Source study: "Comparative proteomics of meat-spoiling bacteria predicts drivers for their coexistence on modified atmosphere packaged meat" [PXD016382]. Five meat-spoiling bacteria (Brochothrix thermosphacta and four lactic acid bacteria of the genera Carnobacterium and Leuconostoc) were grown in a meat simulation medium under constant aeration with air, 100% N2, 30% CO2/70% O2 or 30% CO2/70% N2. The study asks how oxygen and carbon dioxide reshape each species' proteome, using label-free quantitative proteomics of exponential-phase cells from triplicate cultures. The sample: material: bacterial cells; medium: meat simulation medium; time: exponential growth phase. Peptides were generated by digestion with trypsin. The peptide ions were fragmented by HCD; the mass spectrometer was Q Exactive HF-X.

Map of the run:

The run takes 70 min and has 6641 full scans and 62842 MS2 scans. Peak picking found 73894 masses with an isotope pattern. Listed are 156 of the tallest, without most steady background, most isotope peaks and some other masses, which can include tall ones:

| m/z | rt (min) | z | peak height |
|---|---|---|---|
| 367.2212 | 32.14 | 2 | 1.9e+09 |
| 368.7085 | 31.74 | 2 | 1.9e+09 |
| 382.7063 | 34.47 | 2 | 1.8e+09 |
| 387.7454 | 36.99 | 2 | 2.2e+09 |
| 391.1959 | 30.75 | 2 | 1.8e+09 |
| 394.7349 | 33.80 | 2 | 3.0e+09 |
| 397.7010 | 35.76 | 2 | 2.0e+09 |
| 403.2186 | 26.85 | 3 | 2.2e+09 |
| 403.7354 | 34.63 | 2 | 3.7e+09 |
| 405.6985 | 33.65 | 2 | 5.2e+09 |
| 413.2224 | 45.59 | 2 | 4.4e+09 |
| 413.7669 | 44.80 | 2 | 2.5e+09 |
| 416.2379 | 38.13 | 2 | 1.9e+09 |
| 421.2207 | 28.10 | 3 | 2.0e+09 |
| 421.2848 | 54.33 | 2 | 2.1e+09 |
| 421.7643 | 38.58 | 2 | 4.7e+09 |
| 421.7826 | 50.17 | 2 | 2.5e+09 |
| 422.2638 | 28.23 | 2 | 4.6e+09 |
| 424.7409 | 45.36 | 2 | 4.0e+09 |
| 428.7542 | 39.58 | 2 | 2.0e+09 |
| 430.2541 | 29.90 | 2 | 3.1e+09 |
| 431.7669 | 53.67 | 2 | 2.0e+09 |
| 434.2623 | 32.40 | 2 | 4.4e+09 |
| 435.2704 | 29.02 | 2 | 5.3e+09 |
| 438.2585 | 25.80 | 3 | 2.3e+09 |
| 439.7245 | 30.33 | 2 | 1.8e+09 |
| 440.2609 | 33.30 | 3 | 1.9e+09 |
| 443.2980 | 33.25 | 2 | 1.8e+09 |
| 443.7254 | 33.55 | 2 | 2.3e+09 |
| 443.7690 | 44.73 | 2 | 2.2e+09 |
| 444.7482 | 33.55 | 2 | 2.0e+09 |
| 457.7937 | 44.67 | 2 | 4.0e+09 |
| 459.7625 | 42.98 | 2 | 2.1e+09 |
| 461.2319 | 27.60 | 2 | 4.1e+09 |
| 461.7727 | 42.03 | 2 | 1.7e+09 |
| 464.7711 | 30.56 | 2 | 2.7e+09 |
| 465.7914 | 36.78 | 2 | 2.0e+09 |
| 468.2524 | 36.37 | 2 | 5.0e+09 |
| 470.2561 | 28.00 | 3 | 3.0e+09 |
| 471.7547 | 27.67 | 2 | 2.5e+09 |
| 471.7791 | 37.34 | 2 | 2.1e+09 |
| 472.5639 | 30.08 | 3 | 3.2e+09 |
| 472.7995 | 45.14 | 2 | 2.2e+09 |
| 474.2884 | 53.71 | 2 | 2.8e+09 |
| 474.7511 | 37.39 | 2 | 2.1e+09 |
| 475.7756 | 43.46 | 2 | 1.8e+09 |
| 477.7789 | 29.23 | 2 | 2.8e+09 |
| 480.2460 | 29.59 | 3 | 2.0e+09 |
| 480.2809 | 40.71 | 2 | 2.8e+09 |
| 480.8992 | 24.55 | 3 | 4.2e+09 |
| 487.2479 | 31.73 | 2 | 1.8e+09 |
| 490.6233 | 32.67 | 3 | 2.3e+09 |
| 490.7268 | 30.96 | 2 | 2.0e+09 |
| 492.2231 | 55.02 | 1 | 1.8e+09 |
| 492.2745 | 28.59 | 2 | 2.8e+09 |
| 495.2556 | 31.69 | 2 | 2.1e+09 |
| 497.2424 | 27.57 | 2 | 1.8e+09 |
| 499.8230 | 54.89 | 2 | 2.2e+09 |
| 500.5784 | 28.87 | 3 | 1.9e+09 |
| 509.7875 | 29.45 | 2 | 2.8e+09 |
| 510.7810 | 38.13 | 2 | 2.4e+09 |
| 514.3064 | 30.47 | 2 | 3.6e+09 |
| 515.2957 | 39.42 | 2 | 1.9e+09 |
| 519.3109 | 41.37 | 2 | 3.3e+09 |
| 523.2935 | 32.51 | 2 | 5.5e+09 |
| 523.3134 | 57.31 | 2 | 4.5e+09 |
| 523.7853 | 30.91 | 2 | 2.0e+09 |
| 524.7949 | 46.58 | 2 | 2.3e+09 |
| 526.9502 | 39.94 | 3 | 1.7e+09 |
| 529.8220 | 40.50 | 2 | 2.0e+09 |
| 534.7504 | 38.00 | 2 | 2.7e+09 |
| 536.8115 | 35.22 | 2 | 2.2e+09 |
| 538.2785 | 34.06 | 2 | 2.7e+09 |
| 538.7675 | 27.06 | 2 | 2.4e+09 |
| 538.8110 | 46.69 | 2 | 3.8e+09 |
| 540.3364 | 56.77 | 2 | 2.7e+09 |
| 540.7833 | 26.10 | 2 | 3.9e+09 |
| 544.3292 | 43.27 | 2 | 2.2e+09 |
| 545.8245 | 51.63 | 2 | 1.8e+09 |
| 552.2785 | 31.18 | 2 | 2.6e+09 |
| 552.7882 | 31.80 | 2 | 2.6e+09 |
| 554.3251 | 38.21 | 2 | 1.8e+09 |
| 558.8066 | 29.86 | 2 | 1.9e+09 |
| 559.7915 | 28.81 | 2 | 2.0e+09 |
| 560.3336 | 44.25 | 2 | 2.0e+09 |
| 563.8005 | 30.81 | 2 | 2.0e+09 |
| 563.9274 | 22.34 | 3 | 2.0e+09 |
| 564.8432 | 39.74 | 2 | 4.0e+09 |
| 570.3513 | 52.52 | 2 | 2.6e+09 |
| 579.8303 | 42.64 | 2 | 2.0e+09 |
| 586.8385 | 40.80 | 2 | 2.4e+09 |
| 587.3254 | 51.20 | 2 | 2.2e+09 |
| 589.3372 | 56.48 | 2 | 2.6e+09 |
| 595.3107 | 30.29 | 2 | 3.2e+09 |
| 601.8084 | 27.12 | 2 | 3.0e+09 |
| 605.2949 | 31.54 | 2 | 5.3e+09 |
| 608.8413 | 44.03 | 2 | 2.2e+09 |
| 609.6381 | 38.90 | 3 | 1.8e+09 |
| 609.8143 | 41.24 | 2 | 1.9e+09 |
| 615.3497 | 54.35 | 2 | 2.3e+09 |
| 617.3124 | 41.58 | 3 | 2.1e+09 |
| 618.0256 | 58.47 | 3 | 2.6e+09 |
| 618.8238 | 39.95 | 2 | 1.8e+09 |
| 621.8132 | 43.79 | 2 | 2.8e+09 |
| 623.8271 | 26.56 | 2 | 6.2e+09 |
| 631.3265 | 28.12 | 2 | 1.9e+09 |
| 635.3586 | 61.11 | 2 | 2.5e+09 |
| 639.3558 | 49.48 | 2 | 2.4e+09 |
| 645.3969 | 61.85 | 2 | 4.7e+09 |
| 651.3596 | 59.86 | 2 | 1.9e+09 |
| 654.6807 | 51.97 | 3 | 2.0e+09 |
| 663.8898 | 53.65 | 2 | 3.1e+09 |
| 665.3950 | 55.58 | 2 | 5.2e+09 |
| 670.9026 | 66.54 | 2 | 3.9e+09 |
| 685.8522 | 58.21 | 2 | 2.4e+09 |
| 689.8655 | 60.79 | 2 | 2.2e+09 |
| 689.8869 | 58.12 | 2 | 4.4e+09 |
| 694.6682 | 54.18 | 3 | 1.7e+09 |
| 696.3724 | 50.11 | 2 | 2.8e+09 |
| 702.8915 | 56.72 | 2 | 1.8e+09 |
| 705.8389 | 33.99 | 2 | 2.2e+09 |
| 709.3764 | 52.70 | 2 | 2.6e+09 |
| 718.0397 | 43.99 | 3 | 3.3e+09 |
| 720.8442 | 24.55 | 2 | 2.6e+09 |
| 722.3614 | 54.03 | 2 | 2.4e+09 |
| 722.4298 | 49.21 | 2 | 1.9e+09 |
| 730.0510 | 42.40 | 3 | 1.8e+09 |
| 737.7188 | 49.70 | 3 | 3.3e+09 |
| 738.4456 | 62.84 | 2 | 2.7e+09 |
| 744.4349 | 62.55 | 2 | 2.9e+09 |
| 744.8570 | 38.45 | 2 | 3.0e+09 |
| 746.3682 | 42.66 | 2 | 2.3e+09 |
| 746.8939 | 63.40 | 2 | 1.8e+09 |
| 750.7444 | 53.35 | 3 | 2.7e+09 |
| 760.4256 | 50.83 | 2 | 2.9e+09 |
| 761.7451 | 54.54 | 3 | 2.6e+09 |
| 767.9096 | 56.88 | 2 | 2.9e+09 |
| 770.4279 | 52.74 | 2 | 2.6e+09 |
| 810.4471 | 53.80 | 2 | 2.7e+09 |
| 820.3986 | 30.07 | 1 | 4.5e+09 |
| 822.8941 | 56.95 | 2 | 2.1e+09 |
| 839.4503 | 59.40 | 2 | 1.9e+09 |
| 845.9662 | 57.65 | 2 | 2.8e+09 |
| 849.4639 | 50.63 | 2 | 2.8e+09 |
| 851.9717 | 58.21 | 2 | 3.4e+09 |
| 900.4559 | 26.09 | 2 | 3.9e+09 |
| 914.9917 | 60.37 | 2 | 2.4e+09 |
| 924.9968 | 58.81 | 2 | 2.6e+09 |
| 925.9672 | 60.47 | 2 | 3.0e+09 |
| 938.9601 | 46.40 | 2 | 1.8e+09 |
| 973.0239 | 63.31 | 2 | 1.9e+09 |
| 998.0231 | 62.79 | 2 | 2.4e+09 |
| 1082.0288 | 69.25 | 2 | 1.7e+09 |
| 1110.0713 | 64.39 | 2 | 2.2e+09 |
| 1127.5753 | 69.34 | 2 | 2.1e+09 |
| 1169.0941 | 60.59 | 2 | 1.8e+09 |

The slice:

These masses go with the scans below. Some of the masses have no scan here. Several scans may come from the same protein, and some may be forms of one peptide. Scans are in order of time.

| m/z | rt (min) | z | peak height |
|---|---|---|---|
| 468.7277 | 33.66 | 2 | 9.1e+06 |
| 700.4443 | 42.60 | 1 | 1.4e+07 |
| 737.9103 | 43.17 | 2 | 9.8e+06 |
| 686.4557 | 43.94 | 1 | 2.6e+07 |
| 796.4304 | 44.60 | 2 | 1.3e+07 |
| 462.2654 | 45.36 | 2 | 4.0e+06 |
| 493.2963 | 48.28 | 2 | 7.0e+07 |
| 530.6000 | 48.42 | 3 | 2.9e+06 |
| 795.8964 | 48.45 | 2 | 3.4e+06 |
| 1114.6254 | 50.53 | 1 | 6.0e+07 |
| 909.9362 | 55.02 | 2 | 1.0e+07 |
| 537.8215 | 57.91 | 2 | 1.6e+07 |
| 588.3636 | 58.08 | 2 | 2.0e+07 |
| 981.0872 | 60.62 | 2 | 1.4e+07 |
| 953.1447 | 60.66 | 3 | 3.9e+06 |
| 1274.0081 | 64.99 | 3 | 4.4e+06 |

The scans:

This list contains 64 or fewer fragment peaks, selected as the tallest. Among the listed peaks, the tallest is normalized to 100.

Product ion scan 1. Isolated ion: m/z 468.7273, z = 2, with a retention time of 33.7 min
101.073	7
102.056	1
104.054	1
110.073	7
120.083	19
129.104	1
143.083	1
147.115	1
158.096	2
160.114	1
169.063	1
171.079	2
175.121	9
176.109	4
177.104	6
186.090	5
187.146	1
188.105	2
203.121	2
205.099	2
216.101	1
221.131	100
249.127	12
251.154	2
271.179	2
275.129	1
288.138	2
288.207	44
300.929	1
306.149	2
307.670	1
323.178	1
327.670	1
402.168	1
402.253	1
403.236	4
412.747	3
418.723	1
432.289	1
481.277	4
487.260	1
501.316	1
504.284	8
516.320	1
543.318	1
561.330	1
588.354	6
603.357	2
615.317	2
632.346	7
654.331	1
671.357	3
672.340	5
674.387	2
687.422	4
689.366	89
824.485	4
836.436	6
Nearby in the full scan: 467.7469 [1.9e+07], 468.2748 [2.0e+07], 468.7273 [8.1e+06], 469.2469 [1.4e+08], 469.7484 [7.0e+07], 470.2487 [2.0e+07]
Possible peptides:
1) EDMEATLK	90%
Source protein: MurR/RpiR family transcriptional regulator (RAK27_01590, A0AAW9K0N9)
Matched peaks: 147.115 y1, 432.289 y4, 561.330 y5, 129.104 y1-18, 543.318 y5-18, 102.056 a1, 104.054 M immonium

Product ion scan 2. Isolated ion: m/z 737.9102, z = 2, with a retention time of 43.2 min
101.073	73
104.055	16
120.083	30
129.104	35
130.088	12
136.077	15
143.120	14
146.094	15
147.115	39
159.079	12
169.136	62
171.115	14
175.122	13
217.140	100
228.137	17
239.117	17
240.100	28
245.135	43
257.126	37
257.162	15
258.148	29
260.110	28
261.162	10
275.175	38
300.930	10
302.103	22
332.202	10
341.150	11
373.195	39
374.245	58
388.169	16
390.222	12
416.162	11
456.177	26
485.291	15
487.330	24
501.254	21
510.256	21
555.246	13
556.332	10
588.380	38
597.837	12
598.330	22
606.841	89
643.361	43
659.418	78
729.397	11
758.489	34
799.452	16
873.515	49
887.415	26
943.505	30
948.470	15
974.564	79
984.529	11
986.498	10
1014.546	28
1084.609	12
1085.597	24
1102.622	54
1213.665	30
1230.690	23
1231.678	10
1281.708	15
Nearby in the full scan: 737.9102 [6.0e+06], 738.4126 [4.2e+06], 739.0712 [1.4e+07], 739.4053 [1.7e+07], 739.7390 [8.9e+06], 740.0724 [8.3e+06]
Possible peptides:
1) LMQQTDVATIVQK	99%
Source protein: MurR/RpiR family transcriptional regulator (RAK27_01590, A0AAW9K0N9)
Matched peaks: 147.115 y1, 275.175 y2, 374.245 y3, 487.330 y4, 588.380 y5, 659.418 y6, 758.489 y7, 873.515 y8, 974.564 y9, 1102.622 y10, 1230.690 y11, 245.135 b2, 373.195 b3, 501.254 b4, 129.104 y1-18, 130.088 y1-17, 257.162 y2-18, 258.148 y2-17, 1084.609 y10-18, 1085.597 y10-17, 1213.665 y11-17, 606.841 y11-18(2+), 217.140 a2, 729.397 prec-17(2+), 143.120 internal-VA-28, 171.115 internal-VA, 228.137 internal-VQ, 257.126 internal-QQ, 260.110 internal-MQ, 388.169 internal-MQQ, 101.073 Q immonium, 104.055 M immonium

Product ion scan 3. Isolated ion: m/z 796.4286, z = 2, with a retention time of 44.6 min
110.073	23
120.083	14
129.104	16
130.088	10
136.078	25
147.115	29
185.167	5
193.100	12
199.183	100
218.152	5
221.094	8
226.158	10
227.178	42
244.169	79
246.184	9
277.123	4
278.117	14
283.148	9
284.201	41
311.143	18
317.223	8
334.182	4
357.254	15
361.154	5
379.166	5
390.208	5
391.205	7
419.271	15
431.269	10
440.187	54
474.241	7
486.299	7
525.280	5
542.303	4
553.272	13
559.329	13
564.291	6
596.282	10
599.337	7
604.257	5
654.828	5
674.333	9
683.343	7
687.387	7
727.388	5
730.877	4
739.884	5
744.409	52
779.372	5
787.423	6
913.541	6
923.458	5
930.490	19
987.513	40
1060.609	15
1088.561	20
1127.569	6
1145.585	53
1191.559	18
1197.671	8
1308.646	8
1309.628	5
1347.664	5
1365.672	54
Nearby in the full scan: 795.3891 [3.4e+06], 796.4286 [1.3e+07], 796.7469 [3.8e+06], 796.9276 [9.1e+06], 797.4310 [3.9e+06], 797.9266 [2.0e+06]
Possible peptides:
1) IIGYGTGWGQQNAVK	99%
Source protein: MurR/RpiR family transcriptional regulator (RAK27_01590, A0AAW9K0N9)
Matched peaks: 147.115 y1, 246.184 y2, 317.223 y3, 431.269 y4, 559.329 y5, 687.387 y6, 744.409 y7, 930.490 y8, 987.513 y9, 1088.561 y10, 1145.585 y11, 1308.646 y12, 654.828 y12(2+), 1365.672 y13, 683.343 y13(2+), 739.884 y14(2+), 227.178 b2, 284.201 b3, 129.104 y1-18, 130.088 y1-17, 542.303 y5-17, 727.388 y7-17, 1127.569 y11-18, 564.291 y11-18(2+), 1347.664 y13-18, 674.333 y13-18(2+), 730.877 y14-18(2+), 199.183 a2, 787.423 prec-18(2+), 193.100 internal-GY-28, 221.094 internal-GY, 278.117 internal-GYG, 334.182 internal-IGY, 379.166 internal-GYGT, 391.205 internal-IGYG, 136.078 Y immonium
Another precursor seems to contribute: TRNPIIFAFHPSAQNC(cam)SAASAK (3+), giving 218.152 y2, 913.541 b8, 1060.609 b9, 1191.559 y12, 1197.671 b10

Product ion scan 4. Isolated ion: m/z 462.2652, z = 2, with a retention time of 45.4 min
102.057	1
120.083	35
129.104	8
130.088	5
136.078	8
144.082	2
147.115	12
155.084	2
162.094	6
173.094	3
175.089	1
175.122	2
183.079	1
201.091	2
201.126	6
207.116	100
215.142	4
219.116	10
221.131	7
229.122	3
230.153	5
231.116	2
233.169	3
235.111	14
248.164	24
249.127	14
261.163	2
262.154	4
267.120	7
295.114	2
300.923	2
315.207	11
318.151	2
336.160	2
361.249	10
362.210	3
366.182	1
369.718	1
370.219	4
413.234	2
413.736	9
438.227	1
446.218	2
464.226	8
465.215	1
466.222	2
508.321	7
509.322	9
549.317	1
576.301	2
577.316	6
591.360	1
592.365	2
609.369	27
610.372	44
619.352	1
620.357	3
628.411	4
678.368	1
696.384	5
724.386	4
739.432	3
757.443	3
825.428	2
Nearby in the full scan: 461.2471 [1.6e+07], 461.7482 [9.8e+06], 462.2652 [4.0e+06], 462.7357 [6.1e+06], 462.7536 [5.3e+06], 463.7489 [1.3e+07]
Possible peptides: no reliable match

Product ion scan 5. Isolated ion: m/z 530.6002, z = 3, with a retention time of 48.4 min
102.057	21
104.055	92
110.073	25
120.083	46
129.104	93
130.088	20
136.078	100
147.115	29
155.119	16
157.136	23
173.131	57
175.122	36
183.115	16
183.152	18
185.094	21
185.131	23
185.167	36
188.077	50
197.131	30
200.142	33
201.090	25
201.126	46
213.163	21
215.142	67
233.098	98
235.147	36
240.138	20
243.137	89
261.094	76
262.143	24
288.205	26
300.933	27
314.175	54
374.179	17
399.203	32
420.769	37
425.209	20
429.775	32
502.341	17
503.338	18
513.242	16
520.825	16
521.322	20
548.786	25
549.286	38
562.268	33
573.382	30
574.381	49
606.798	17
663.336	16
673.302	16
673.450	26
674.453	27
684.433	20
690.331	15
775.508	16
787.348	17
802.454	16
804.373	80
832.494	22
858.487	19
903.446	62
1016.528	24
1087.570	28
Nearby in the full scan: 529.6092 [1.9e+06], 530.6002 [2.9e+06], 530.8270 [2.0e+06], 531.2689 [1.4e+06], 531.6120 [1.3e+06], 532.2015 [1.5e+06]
Possible peptides:
1) MELEALVNQYHDK	99%
Source protein: MurR/RpiR family transcriptional regulator (RAK27_01590, A0AAW9K0N9)
Matched peaks: 147.115 y1, 262.143 y2, 399.203 y3, 562.268 y4, 690.331 y5, 804.373 y6, 903.446 y7, 1016.528 y8, 1087.570 y9, 261.094 b2, 374.179 b3, 129.104 y1-18, 130.088 y1-17, 673.302 y5-17, 787.348 y6-17, 233.098 a2, 314.175 internal-LEA, 102.057 E immonium, 104.055 M immonium, 110.073 H immonium, 136.078 Y immonium

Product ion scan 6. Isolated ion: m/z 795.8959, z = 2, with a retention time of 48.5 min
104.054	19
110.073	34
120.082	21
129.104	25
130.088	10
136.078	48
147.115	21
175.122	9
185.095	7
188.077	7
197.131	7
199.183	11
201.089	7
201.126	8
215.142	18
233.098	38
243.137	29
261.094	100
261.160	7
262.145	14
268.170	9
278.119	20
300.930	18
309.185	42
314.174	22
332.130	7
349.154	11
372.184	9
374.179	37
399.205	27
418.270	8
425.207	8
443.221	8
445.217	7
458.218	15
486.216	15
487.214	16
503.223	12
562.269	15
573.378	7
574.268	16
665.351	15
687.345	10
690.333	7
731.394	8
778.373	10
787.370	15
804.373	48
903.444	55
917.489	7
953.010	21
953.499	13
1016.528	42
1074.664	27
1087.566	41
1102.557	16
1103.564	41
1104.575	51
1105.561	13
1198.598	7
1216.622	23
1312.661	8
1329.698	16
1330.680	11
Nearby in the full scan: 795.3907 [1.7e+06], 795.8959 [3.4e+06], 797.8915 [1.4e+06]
Possible peptides:
1) MELEALVNQYHDK with an M+1 precursor	99%
Source protein: MurR/RpiR family transcriptional regulator (RAK27_01590, A0AAW9K0N9)
Matched peaks: 147.115 y1, 262.145 y2, 399.205 y3, 562.269 y4, 690.333 y5, 804.373 y6, 903.444 y7, 1016.528 y8, 1087.566 y9, 1216.622 y10, 1329.698 y11, 665.351 y11(2+), 261.094 b2, 374.179 b3, 503.223 b4, 687.345 b6, 129.104 y1-18, 130.088 y1-17, 443.221 y7-18(2+), 1198.598 y10-18, 1312.661 y11-17, 233.098 a2, 201.089 internal-EA, 215.142 internal-EL-28, 243.137 internal-EL, 314.174 internal-LEA, 372.184 internal-ELE, 104.054 M immonium, 110.073 H immonium, 136.078 Y immonium

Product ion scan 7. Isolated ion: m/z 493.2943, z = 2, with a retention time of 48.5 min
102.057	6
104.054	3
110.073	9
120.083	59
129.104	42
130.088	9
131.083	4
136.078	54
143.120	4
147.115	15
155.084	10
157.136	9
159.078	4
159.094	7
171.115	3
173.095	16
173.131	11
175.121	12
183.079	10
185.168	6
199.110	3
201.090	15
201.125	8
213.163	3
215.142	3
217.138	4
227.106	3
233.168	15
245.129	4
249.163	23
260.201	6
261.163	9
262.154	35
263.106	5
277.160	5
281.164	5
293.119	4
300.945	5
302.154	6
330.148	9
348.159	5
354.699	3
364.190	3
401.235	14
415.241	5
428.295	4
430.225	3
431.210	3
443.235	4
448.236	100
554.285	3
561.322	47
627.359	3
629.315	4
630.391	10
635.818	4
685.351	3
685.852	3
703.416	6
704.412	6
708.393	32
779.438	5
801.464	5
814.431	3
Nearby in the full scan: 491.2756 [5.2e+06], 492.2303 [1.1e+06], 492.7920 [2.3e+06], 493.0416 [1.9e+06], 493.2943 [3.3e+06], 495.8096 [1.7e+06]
Possible peptides:
1) AIPFEPAIK	40%
Matched peaks: 147.115 y1, 260.201 y2, 428.295 y4, 704.412 y6, 801.464 y7, 401.235 y7(2+), 129.104 y1-18, 130.088 y1-17, 157.136 a2, 102.057 E immonium, 120.083 F immonium

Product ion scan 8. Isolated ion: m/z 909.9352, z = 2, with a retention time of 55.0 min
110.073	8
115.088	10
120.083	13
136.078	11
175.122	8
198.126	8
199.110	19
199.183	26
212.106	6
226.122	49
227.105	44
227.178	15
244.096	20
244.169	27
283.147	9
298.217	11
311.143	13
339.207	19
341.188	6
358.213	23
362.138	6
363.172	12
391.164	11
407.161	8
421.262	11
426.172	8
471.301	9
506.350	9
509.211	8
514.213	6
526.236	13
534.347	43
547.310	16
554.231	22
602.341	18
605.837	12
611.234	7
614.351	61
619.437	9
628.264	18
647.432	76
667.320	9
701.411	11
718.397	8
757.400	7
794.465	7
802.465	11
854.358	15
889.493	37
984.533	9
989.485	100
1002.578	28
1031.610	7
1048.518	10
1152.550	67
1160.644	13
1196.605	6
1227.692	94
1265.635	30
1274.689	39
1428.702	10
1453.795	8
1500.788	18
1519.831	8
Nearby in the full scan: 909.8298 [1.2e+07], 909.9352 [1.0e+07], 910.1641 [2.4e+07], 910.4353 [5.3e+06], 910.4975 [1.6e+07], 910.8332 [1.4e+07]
Possible peptides:
1) GADFYIYPETDMGAIR	90%
Source protein: DNA repair protein RadA (radA, A0AAW9K5P1)
Matched peaks: 175.122 y1, 547.310 y5, 989.485 y9, 1152.550 y10, 1265.635 y11, 1428.702 y12, 244.096 b3, 391.164 b4, 554.231 b5, 667.320 b6, 363.172 a4, 526.236 a5, 426.172 internal-DFY, 120.083 F immonium, 136.078 Y immonium

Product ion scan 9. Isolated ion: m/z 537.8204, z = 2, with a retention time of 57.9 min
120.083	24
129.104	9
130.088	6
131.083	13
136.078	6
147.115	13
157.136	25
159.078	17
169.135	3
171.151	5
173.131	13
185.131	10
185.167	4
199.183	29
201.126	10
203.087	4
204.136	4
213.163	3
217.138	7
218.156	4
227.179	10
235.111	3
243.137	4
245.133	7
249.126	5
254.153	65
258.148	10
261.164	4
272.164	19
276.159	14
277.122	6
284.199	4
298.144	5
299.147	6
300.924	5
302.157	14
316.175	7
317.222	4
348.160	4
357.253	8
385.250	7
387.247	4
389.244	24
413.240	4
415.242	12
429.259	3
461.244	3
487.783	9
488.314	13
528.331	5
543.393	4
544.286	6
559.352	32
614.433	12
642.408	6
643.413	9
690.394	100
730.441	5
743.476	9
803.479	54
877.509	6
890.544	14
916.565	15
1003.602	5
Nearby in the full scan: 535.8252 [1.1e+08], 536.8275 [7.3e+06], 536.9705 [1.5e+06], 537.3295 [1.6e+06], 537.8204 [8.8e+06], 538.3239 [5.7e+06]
Possible peptides:
1) ASLIMAVLEK	99%
Source protein: DNA repair protein RadA (radA, A0AAW9K5P1)
Matched peaks: 147.115 y1, 276.159 y2, 389.244 y3, 488.314 y4, 559.352 y5, 690.394 y6, 803.479 y7, 916.565 y8, 1003.602 y9, 159.078 b2, 272.164 b3, 385.250 b4, 129.104 y1-18, 130.088 y1-17, 258.148 y2-18, 254.153 b3-18, 131.083 a2, 357.253 a4, 173.131 internal-SL-28, 185.167 internal-VL-28, 199.183 internal-LI-28, 201.126 internal-SL, 203.087 internal-MA, 213.163 internal-VL, 217.138 internal-IM-28, 227.179 internal-LI, 243.137 internal-LE, 245.133 internal-IM, 284.199 internal-AVL, 302.157 internal-MAV, 316.175 internal-IMA, 415.242 internal-IMAV, 429.259 internal-LIMA
Another precursor seems to contribute: ALFEAILVAK (2+), giving 185.131 b2, 317.222 y3, 461.244 b4, 543.393 y5, 614.433 y6, 743.476 y7, 890.544 y8

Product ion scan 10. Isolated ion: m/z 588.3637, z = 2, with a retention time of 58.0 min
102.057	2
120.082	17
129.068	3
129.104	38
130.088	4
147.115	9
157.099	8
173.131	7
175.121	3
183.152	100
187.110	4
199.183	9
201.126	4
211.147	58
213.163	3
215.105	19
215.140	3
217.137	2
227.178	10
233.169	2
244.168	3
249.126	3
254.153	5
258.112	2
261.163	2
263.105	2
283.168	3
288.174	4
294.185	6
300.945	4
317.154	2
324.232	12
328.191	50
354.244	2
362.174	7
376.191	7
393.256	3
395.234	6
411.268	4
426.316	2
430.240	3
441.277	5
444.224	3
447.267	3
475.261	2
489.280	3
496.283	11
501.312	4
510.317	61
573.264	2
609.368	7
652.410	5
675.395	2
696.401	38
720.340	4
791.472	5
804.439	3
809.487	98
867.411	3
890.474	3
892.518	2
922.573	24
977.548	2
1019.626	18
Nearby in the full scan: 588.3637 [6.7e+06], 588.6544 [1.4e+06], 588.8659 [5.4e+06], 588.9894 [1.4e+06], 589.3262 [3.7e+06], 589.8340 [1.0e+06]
Possible peptides:
1) GVPILSITTFK	99%
Source protein: MurR/RpiR family transcriptional regulator (RAK27_01590, A0AAW9K0N9)
Matched peaks: 147.115 y1, 294.185 y2, 395.234 y3, 496.283 y4, 609.368 y5, 696.401 y6, 809.487 y7, 922.573 y8, 1019.626 y9, 510.317 y9(2+), 157.099 b2, 254.153 b3, 130.088 y1-17, 791.472 y7-18, 501.312 y9-18(2+), 129.104 a2, 173.131 internal-LS-28, 183.152 internal-PI-28, 199.183 internal-IL-28, 201.126 internal-LS, 211.147 internal-PI, 215.140 internal-IT, 227.178 internal-IL, 249.126 internal-TF, 324.232 internal-PIL, 411.268 internal-PILS, 120.082 F immonium

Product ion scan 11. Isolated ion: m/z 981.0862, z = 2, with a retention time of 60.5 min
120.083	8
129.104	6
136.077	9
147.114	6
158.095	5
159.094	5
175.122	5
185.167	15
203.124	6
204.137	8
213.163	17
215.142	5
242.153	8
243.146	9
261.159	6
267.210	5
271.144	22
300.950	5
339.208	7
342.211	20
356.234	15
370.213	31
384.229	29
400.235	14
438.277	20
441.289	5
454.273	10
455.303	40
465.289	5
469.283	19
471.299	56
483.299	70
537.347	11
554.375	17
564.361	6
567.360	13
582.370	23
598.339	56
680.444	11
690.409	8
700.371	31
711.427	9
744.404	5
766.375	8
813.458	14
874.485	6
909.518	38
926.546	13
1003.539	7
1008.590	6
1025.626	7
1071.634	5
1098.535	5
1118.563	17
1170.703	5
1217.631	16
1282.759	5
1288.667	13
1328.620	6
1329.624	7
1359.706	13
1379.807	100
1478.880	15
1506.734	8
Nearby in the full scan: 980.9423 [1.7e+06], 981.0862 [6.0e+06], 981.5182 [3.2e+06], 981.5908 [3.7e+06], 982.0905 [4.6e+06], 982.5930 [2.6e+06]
Possible peptides:
1) VLGGGVVPGSLVLIGGDPGIGK	99%
Source protein: DNA repair protein RadA (radA, A0AAW9K5P1)
Matched peaks: 147.114 y1, 204.137 y2, 471.299 y5, 700.371 y8, 813.458 y9, 926.546 y10, 1282.759 y14, 1379.807 y15, 690.409 y15(2+), 1478.880 y16, 213.163 b2, 384.229 b5, 483.299 b6, 582.370 b7, 129.104 y1-18, 356.234 y4-18, 454.273 y5-17, 909.518 y10-17, 1008.590 y11-17, 465.289 b6-18, 564.361 b7-18, 185.167 a2, 455.303 a6, 554.375 a7, 271.144 internal-GGGV, 567.360 internal-PGSLVL

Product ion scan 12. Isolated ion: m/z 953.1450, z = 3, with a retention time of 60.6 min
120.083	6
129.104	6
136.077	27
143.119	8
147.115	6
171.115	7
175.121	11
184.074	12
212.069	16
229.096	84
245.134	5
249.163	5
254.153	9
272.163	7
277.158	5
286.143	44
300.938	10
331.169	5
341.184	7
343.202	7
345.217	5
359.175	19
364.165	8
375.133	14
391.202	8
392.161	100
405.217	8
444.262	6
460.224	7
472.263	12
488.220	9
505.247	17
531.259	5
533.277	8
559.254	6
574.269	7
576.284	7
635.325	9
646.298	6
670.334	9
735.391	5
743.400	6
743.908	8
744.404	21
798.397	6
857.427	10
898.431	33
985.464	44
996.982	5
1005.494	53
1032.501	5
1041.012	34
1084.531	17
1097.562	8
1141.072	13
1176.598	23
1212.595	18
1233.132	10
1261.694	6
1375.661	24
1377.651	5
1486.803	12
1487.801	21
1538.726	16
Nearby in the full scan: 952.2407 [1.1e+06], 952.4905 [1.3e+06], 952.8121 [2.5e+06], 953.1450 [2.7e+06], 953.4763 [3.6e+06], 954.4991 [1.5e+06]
Possible peptides:
1) NNYLASLAPFNLYYQVSPMHQTER with an M+1 precursor	99%
Source protein: MurR/RpiR family transcriptional regulator (RAK27_01590, A0AAW9K0N9)
Matched peaks: 175.121 y1, 405.217 y3, 533.277 y4, 670.334 y5, 898.431 y7, 985.464 y8, 1084.531 y9, 1212.595 y10, 1375.661 y11, 1538.726 y12, 1005.494 y16(2+), 1041.012 y17(2+), 1097.562 y18(2+), 1141.072 y19(2+), 1176.598 y20(2+), 1233.132 y21(2+), 229.096 b2, 392.161 b3, 505.247 b4, 576.284 b5, 996.982 y16-17(2+), 1032.501 y17-17(2+), 212.069 b2-17, 375.133 b3-17, 488.220 b4-17, 559.254 b5-17, 364.165 a3, 245.134 internal-PF, 249.163 internal-YL-28, 254.153 internal-LAS-18, 272.163 internal-LAS, 277.158 internal-YL, 343.202 internal-ASLA, 359.175 internal-PFN, 391.202 internal-NYL, 472.263 internal-PFNL, 635.325 internal-PFNLY, 798.397 internal-PFNLYY, 120.083 F immonium, 136.077 Y immonium

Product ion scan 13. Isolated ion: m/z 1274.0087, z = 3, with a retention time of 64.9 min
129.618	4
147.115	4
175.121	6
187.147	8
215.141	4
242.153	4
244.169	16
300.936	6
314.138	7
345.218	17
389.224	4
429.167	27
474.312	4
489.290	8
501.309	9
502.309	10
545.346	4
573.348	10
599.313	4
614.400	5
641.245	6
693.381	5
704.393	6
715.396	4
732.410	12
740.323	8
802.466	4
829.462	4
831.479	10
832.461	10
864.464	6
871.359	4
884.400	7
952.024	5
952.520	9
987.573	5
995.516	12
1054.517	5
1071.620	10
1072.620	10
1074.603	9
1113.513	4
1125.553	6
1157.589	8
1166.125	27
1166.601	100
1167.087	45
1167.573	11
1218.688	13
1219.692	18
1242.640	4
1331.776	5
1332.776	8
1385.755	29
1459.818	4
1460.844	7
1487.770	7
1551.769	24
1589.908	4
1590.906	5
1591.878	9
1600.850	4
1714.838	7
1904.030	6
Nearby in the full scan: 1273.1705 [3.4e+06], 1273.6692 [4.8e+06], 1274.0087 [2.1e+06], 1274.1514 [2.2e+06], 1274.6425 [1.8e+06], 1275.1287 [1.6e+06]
Possible peptides:
1) QTIEDLKPEYVIIDSIQTMSQPDVSGVVGSVSQVR with an M+2 precursor	60%
Source protein: DNA repair protein RadA (radA, A0AAW9K5P1), if the peptide is right
Matched peaks: 175.121 y1, 732.410 y7, 831.479 y8, 987.573 y10, 1074.603 y11, 1385.755 y14, 693.381 y14(2+), 1600.850 y16, 715.396 b12(2+)

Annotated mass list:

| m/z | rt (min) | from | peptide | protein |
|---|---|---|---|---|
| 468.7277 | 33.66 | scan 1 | EDMEATLK | MurR/RpiR family transcriptional regulator (A0AAW9K0N9) |
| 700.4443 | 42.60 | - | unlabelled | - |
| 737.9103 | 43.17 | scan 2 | LMQQTDVATIVQK | MurR/RpiR family transcriptional regulator (A0AAW9K0N9) |
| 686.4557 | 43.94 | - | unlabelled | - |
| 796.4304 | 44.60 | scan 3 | IIGYGTGWGQQNAVK | MurR/RpiR family transcriptional regulator (A0AAW9K0N9) |
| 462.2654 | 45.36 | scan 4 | unlabelled | - |
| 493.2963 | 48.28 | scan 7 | AIPFEPAIK (only a guess) | - |
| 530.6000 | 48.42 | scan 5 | MELEALVNQYHDK | MurR/RpiR family transcriptional regulator (A0AAW9K0N9) |
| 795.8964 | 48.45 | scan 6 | MELEALVNQYHDK with an M+1 precursor | MurR/RpiR family transcriptional regulator (A0AAW9K0N9) |
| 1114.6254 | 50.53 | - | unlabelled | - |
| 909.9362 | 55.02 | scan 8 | GADFYIYPETDMGAIR | radA |
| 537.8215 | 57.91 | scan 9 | ASLIMAVLEK | radA |
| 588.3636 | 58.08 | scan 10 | GVPILSITTFK | MurR/RpiR family transcriptional regulator (A0AAW9K0N9) |
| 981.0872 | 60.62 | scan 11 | VLGGGVVPGSLVLIGGDPGIGK | radA |
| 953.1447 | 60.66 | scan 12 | NNYLASLAPFNLYYQVSPMHQTER with an M+1 precursor | MurR/RpiR family transcriptional regulator (A0AAW9K0N9) |
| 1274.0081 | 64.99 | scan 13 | QTIEDLKPEYVIIDSIQTMSQPDVSGVVGSVSQVR with an M+2 precursor (uncertain) | radA, if the peptide is right |

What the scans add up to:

- Scans 1, 2, 3, 5, 6, 10 and 12: 6 peptides of MurR/RpiR family transcriptional regulator (RAK27_01590, A0AAW9K0N9). These scans cover residues 1-13, 89-109, 116-130 and 188-222 of its 252 residues.
- Scans 8, 9 and 11: 3 peptides of DNA repair protein RadA (radA, A0AAW9K5P1). These scans cover residues 82-103, 144-159 and 334-343 of its 458 residues. Scan 13 may belong here too.